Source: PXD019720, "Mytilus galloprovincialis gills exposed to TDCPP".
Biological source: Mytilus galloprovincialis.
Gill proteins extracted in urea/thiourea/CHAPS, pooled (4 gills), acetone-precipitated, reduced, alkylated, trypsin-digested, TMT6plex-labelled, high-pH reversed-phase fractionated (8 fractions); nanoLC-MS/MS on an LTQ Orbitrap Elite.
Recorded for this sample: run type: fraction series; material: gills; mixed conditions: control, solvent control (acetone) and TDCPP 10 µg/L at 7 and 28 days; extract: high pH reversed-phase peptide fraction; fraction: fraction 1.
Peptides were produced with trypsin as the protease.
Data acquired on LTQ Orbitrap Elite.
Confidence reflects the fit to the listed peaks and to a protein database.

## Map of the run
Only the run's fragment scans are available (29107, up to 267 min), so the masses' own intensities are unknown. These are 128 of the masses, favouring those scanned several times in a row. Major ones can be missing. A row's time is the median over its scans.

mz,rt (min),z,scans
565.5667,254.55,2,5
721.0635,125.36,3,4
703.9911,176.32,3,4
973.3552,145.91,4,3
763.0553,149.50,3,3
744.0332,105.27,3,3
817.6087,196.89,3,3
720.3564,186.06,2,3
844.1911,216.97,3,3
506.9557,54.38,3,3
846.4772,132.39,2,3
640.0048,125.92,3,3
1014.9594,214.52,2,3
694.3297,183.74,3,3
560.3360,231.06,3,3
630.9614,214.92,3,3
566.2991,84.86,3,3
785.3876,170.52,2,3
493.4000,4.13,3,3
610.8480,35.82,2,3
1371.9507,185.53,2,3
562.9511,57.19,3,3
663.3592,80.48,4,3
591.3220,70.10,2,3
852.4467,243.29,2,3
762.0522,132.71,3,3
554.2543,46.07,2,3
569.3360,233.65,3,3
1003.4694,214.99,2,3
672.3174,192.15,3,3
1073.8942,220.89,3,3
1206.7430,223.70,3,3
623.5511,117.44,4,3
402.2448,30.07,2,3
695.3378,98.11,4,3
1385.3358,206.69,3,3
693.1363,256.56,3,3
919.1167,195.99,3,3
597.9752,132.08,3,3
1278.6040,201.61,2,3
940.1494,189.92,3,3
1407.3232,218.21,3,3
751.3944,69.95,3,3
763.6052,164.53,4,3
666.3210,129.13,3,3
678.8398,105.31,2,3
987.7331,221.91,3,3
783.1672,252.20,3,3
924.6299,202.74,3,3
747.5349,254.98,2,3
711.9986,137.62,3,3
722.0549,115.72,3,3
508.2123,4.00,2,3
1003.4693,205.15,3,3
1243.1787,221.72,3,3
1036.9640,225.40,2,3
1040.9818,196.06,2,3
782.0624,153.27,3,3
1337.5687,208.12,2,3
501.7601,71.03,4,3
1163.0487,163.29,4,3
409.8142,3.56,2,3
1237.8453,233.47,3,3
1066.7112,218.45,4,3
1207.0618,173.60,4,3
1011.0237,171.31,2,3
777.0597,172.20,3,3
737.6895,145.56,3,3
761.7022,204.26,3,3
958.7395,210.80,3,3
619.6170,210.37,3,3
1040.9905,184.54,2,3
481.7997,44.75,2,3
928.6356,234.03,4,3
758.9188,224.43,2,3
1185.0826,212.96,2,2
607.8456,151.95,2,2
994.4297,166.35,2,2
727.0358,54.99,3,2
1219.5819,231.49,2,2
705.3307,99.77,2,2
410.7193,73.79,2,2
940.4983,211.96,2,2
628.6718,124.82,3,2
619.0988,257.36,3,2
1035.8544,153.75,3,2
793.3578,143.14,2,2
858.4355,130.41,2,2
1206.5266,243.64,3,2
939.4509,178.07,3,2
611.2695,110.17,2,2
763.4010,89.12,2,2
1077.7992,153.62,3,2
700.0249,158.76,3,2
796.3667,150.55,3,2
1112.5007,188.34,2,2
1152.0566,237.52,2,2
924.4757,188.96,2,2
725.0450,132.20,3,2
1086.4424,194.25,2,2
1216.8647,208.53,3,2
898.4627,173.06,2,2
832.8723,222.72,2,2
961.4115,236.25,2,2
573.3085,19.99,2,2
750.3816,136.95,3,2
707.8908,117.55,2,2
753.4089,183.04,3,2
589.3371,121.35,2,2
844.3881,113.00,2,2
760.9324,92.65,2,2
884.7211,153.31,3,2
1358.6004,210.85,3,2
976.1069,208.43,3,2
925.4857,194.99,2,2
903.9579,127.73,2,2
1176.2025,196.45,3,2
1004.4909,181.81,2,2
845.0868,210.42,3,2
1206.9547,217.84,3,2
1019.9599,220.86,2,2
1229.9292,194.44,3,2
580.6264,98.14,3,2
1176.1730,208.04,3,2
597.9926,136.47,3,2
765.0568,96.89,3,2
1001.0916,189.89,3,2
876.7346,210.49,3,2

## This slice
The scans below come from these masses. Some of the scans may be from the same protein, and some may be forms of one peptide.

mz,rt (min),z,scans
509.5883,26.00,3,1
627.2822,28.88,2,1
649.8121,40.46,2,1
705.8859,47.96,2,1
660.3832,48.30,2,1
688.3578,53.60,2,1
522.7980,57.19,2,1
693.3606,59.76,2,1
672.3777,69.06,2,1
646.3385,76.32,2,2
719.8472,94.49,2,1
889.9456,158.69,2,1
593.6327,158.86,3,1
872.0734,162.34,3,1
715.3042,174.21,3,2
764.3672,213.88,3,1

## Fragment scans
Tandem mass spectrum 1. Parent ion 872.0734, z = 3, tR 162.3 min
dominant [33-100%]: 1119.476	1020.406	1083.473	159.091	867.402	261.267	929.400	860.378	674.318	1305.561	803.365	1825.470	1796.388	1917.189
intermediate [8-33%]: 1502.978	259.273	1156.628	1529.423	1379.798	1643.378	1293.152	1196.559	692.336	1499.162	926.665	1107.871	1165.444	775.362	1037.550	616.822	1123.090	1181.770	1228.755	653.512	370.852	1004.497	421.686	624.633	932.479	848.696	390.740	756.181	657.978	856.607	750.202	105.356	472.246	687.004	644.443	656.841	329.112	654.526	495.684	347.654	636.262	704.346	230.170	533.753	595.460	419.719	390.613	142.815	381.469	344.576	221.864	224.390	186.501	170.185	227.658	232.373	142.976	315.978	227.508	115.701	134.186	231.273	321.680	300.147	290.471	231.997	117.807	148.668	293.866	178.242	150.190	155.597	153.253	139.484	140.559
Best match: (+229.16)-AEDEEGC(+57.02)VWLLSESK(+229.16)DC(+57.02)E
ID confidence: 99%
Marked peaks:
1119.476 b8
1020.406 b7
1083.473 y7
159.091 W immonium
867.402 y5
860.378 b6
674.318 b4
1305.561 b9
803.365 b5
1196.559 y8
775.362 a5
230.170 whole tag

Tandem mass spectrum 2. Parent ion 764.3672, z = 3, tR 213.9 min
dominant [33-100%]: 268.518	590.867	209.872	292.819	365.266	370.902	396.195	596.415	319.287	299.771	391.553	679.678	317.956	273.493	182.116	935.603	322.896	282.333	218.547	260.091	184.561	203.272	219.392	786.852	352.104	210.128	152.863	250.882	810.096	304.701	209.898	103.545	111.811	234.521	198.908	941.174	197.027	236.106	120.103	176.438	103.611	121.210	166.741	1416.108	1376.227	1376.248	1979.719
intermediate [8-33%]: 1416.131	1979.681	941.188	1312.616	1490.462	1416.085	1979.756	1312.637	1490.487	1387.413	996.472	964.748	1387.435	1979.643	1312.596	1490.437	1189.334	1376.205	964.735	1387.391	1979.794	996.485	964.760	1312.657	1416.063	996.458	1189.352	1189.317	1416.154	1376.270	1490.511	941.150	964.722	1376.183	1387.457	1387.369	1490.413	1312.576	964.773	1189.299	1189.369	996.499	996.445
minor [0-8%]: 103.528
Best match: unassigned

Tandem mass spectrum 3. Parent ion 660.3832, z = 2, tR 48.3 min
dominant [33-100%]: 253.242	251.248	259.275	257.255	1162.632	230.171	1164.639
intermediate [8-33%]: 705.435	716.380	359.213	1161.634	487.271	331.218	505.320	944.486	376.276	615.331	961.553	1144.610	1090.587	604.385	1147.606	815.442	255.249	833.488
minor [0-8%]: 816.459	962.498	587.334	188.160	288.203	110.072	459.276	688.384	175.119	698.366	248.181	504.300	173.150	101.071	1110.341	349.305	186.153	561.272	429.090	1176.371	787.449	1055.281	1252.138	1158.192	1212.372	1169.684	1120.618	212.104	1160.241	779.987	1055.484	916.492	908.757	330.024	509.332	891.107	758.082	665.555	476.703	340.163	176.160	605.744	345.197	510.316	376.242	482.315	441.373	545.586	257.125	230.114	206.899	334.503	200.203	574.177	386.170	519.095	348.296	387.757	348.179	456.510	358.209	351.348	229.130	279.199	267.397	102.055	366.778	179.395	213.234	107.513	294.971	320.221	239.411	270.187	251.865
Best match: (+229.16)-EQQTVEK(+229.16)
ID confidence: 99%
Marked peaks:
230.171 whole tag
705.435 y4
716.380 b4
359.213 b1
487.271 b2
331.218 a1
505.320 y2
944.486 b6
376.276 y1
615.331 b3
961.553 y6
604.385 y3
815.442 b5
833.488 y5
587.334 a3
459.276 a2
688.384 a4
698.366 b4-H2O
101.071 Q immonium
787.449 a5
916.492 a6
102.055 E immonium

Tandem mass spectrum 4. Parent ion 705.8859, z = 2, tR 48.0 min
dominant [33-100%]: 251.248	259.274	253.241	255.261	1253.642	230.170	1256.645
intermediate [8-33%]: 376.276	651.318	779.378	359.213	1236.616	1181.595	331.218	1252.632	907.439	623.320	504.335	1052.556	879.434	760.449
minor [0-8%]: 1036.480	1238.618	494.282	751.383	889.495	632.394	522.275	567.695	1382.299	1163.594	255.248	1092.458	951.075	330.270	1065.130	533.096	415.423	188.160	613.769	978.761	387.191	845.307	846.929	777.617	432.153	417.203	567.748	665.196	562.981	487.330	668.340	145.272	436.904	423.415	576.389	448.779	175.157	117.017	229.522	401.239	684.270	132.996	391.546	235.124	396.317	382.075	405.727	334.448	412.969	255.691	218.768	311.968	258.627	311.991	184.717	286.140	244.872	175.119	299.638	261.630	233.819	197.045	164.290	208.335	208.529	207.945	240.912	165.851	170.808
Best match: (+229.16)-EYEQQQK(+229.16)
ID confidence: 99%
Marked peaks:
230.170 whole tag
376.276 y1
651.318 b3
779.378 b4
359.213 b1
331.218 a1
907.439 b5
623.320 a3
504.335 y2
1052.556 y6
760.449 y4
494.282 a2
751.383 a4
889.495 y5
632.394 y3
522.275 b2

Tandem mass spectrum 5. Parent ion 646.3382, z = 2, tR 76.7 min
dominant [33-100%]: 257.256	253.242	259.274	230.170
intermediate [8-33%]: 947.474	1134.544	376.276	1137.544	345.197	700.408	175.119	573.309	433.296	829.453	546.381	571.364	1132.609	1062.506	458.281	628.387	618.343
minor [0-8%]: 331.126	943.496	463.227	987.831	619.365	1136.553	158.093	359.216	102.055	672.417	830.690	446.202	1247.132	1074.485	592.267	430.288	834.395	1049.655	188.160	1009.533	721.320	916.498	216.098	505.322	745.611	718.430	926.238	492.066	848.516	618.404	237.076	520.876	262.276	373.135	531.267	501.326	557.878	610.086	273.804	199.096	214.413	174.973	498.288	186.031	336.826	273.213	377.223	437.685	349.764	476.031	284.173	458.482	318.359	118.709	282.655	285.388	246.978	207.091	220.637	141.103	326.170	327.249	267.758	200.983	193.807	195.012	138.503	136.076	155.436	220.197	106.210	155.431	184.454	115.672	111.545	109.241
Best match: (+229.16)-DILEENSSR
ID confidence: 99%
Marked peaks:
230.170 whole tag
947.474 y8
345.197 b1
700.408 b4
175.119 y1
829.453 b5
571.364 b3
458.281 b2
943.496 b6
463.227 y4
158.093 y1-NH3
102.055 E immonium
672.417 a4
446.202 y4-NH3
592.267 y5
430.288 a2
834.395 y7
721.320 y6

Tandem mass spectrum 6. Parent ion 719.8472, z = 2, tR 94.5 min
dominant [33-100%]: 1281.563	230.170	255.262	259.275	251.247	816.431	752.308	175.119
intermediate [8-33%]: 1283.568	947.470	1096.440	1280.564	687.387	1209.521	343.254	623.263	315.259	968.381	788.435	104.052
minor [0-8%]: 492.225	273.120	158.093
Best match: (+229.16)-IQTDEMMADR
ID confidence: 99%
Marked peaks:
230.170 whole tag
816.431 b5
752.308 y6
175.119 y1
947.470 b6
1096.440 y9
687.387 b4
343.254 b1
623.263 y5
315.259 a1
968.381 y8
788.435 a5
104.052 M immonium
492.225 y4
273.120 y2-NH3
158.093 y1-NH3

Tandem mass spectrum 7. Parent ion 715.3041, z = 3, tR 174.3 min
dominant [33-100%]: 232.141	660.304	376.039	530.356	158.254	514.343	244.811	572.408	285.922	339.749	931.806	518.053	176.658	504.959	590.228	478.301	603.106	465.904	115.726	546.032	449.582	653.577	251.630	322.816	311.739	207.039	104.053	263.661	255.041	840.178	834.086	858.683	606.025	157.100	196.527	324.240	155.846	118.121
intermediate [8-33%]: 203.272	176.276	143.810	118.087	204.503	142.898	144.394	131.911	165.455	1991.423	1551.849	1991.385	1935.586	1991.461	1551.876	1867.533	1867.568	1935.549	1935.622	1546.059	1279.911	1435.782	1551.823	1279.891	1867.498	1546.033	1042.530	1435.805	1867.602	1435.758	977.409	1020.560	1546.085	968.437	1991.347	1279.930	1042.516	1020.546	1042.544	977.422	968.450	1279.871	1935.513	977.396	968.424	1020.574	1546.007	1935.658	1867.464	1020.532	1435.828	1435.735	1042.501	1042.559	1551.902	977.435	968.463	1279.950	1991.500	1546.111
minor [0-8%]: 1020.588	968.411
Best match: (+229.16)-DAEDAMDAMDMQMLDGR
ID confidence: 60%
Marked peaks:
232.141 y2
660.304 b4
104.053 M immonium
977.409 b7

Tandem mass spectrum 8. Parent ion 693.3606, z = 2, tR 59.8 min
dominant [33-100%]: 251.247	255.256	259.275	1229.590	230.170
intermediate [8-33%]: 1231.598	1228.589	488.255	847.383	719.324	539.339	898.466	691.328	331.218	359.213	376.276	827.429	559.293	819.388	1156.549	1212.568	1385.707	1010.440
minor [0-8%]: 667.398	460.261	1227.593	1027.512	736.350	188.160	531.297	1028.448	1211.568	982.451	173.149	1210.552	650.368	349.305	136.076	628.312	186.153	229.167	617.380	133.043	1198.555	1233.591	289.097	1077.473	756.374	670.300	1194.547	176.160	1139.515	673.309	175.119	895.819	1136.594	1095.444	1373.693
Best match: (+229.16)-EEAC(+57.02)QYK(+229.16)
ID confidence: 99%
Marked peaks:
230.170 whole tag
488.255 b2
847.383 b5
719.324 b4
539.339 y2
898.466 y5
691.328 a4
331.218 a1
359.213 b1
376.276 y1
827.429 y4
559.293 b3
819.388 a5
1385.707 prec
1010.440 b6
667.398 y3
460.261 a2
1027.512 y6
531.297 a3
982.451 a6
650.368 y3-NH3
136.076 Y immonium
133.043 C(cam) immonium

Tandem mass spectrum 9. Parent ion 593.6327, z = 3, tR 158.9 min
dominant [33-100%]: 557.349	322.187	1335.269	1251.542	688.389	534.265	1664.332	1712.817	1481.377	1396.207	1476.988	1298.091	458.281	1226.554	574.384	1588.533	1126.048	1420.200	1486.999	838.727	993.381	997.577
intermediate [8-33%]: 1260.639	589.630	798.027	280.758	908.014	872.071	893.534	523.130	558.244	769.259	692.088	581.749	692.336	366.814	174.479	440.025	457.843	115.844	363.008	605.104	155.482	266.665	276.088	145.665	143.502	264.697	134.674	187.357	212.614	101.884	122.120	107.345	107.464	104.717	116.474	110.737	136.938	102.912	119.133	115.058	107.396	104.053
Best match: (+229.16)-EVVMALEEDPDFR
ID confidence: 90%
Marked peaks:
557.349 b3
322.187 y2
688.389 b4
534.265 y4
458.281 b2
104.053 M immonium

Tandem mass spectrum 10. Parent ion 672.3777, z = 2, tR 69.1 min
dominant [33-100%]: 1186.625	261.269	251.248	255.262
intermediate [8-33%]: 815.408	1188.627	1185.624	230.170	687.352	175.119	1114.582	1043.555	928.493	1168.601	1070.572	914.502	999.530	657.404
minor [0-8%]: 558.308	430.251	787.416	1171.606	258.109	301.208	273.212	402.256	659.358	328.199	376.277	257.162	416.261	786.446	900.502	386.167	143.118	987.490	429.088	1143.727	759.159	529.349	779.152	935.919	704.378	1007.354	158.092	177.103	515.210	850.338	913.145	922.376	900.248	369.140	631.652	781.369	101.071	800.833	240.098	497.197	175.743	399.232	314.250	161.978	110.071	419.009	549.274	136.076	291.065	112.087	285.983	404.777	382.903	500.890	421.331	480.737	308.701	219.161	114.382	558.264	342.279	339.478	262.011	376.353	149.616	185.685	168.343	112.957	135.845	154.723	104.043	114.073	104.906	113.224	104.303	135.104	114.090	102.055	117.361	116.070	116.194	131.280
Best match: (+229.16)-AEQEQLAAVR
ID confidence: 99%
Marked peaks:
815.408 b5
230.170 whole tag
687.352 b4
175.119 y1
1043.555 y9
928.493 b6
1070.572 b8
914.502 y8
999.530 b7
657.404 y6
558.308 b3
430.251 b2
787.416 a5
301.208 b1
273.212 a1
402.256 a2
659.358 a4
328.199 y3-NH3
257.162 y2-NH3
416.261 y4
786.446 y7
900.502 a6
386.167 internal QEQ
529.349 y5
158.092 y1-NH3
515.210 internal EQEQ
101.071 Q immonium
399.232 y4-NH3
112.087 R-NH3 immonium
102.055 E immonium

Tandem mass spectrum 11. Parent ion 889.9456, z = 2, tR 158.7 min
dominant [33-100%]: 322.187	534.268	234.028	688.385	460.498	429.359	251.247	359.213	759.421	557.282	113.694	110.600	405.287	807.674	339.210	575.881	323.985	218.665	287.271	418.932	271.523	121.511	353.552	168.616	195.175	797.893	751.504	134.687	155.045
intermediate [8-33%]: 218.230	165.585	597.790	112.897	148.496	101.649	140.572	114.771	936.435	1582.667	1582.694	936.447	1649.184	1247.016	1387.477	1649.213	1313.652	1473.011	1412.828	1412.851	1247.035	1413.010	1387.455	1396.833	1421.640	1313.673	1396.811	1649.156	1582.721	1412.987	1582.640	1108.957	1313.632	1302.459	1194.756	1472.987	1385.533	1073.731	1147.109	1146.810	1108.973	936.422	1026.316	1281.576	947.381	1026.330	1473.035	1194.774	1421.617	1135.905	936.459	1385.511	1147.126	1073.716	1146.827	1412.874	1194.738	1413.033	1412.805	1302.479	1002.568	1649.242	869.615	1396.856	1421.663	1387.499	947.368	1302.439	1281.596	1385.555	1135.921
Same neutral mass as scan 9, at another charge and at about the same time. Recurring here: that scan's b4, y2 and y4.
Best match: (+229.16)-EVVMALEEDPDFR
ID confidence: 90%
Marked peaks:
322.187 y2
534.268 y4
688.385 b4
359.213 b1
759.421 b5

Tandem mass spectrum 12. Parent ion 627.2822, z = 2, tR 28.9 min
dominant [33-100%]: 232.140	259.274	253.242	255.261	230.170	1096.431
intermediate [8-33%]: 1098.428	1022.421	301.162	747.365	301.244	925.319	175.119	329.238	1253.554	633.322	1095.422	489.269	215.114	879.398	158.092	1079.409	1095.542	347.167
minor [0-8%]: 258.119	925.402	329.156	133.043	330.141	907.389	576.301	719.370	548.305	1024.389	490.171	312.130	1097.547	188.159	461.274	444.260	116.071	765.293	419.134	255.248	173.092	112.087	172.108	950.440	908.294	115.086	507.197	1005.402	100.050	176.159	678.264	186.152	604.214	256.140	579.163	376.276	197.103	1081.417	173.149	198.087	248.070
Best match: (+229.16)-VC(+57.02)SGNC(+57.02)N(+0.98)GR
ID confidence: 99%
Marked peaks:
232.140 y2
230.170 whole tag
1022.421 b7
747.365 b5
301.244 a1
925.319 y8
175.119 y1
329.238 b1
1253.554 prec
633.322 b4
489.269 b2
215.114 y2-NH3
879.398 a6
158.092 y1-NH3
347.167 y3
329.156 y3-H2O
133.043 C(cam) immonium
330.141 y3-NH3
907.389 b6
576.301 b3
719.370 a5
548.305 a3
490.171 y4-NH3
461.274 a2
765.293 y7
419.134 internal C(+57.02)SGN
112.087 R-NH3 immonium
908.294 y8-NH3
507.197 y4
1005.402 b7-NH3
678.264 y6
604.214 y5-NH3
248.070 internal C(+57.02)S

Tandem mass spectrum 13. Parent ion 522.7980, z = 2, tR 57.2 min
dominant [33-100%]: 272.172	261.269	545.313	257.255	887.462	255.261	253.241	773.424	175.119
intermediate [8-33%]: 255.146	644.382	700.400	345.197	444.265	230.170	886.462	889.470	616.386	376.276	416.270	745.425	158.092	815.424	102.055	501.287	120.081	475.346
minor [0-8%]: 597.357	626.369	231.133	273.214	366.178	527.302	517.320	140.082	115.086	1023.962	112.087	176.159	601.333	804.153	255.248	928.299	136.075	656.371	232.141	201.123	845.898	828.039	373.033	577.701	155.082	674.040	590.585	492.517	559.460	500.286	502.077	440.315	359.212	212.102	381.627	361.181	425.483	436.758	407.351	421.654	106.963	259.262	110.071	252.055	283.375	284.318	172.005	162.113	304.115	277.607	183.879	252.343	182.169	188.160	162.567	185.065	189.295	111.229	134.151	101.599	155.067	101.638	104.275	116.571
Best match: (+229.16)-DVTVEPR
ID confidence: 98%
Marked peaks:
272.172 y2
545.313 b3
773.424 b5
175.119 y1
255.146 y2-NH3
644.382 b4
700.400 y6
345.197 b1
444.265 b2
230.170 whole tag
616.386 a4
416.270 a2
745.425 a5
158.092 y1-NH3
102.055 E immonium
626.369 b4-H2O
527.302 b3-H2O
517.320 a3
112.087 R-NH3 immonium
601.333 y5
201.123 internal VT
500.286 y4

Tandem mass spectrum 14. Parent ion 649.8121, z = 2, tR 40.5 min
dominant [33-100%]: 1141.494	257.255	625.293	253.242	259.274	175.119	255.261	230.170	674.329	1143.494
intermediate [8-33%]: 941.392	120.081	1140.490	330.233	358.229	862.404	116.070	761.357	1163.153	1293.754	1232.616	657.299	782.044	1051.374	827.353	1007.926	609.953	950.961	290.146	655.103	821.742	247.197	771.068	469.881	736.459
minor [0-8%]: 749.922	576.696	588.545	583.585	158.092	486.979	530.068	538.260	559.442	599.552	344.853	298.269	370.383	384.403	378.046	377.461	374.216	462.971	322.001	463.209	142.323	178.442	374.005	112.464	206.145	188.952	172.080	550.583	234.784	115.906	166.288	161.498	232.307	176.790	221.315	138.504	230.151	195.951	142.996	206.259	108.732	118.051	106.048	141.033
Best match: (+229.16)-QNSDSTFDR
ID confidence: 99%
Marked peaks:
625.293 y5
175.119 y1
230.170 whole tag
674.329 b4
941.392 y8
120.081 F immonium
330.233 a1
358.229 b1
862.404 b6
761.357 b5
657.299 b4-NH3
827.353 y7
290.146 y2
158.092 y1-NH3
538.260 y4

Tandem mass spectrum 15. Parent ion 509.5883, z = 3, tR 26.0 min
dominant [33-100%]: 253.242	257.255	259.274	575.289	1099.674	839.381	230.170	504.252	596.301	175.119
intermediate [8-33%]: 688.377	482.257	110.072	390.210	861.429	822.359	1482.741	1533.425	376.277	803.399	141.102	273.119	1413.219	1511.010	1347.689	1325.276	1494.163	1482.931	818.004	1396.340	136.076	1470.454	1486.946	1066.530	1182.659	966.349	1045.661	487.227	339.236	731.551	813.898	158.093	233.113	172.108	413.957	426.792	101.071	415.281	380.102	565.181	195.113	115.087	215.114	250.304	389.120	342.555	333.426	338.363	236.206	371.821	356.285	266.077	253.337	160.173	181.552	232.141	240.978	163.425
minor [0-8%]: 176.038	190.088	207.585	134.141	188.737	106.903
Best match: (+229.16)-HDNQDIANSAGR
ID confidence: 99%
Marked peaks:
575.289 y6
839.381 b5
230.170 whole tag
504.252 y5
596.301 b3
175.119 y1
688.377 y7
482.257 b2
110.072 H immonium
390.210 y4
822.359 b5-NH3
803.399 y8
273.119 internal ANS
487.227 y5-NH3
339.236 a1
158.093 y1-NH3
101.071 Q immonium
215.114 y2-NH3
232.141 y2

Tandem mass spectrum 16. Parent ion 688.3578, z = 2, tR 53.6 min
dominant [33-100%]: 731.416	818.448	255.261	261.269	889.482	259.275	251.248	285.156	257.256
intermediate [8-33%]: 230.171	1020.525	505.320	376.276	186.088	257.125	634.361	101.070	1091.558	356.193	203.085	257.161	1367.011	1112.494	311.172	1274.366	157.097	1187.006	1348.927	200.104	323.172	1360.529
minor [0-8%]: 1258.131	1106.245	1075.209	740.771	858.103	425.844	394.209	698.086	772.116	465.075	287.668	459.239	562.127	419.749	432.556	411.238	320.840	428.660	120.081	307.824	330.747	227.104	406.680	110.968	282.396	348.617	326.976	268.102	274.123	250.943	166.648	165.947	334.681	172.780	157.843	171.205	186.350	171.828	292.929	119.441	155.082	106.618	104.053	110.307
Best match: VGQAMASPEEK(+229.16)
ID confidence: 99%
Marked peaks:
731.416 y4
818.448 y5
889.482 y6
285.156 b3
230.171 whole tag
1020.525 y7
505.320 y2
376.276 y1
257.125 internal GQA
634.361 y3
101.070 Q immonium
1091.558 y8
356.193 b4
257.161 a3
157.097 b2
274.123 internal AMA
104.053 M immonium

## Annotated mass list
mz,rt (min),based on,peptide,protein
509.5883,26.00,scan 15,(+229.16)-HDNQDIANSAGR,Uncharacterized protein (A0A8B6HUG5)
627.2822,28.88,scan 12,(+229.16)-VC(+57.02)SGNC(+57.02)N(+0.98)GR,Uncharacterized protein (A0A3R5Q1G5)
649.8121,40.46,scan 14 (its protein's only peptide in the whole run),(+229.16)-QNSDSTFDR,Tensin (A0A8B6H8R7) (rests on one peptide)
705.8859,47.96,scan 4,(+229.16)-EYEQQQK(+229.16),Cilia- and flagella-associated protein 44 (A0A8B6HGZ8)
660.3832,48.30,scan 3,(+229.16)-EQQTVEK(+229.16),VWFA domain-containing protein (A0A8B6FVB6)
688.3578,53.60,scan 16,VGQAMASPEEK(+229.16),Dolichyl-diphosphooligosaccharide--protein glycosyltransferase subunit STT3A (A0A8B6H044)
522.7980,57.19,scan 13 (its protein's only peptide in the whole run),(+229.16)-DVTVEPR,Sister chromatid cohesion protein PDS5 (A0A8B6EIQ8) (rests on one peptide)
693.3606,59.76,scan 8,(+229.16)-EEAC(+57.02)QYK(+229.16),Uncharacterized protein (A0A3R5Q1G5)
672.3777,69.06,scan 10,(+229.16)-AEQEQLAAVR,Uncharacterized protein (A0A8B6HUG5)
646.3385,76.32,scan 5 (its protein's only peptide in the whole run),(+229.16)-DILEENSSR,DUF4795 domain-containing protein (A0A8B6G5Q9) (rests on one peptide)
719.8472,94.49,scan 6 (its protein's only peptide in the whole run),(+229.16)-IQTDEMMADR,Uncharacterized protein (A0A8B6FDW1) (rests on one peptide)
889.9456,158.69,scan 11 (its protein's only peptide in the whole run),(+229.16)-EVVMALEEDPDFR,Nucleobindin (A0A8B6D388) (rests on one peptide)
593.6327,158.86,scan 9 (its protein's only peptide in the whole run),(+229.16)-EVVMALEEDPDFR,Nucleobindin (A0A8B6D388) (rests on one peptide)
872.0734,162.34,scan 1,(+229.16)-AEDEEGC(+57.02)VWLLSESK(+229.16)DC(+57.02)E,Uncharacterized protein (A0A3R5Q1G5)
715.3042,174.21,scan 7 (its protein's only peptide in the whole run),(+229.16)-DAEDAMDAMDMQMLDGR (uncertain),"Splicing factor, arginine/serine-rich 2 (A0A8B6D9Q5), if the peptide is right (rests on one peptide)"
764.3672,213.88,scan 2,unlabelled,-

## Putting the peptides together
- Scans 1, 8 and 12: 3 peptides of Uncharacterized protein (AM593_04984, A0A3R5Q1G5). These scans cover residues 44-50, 68-76 and 101-118 of its 175 residues.
- Scans 10 and 15: 2 peptides of Uncharacterized protein (MGAL_10B001525, A0A8B6HUG5). These scans cover residues 377-386 and 417-428 of its 481 residues.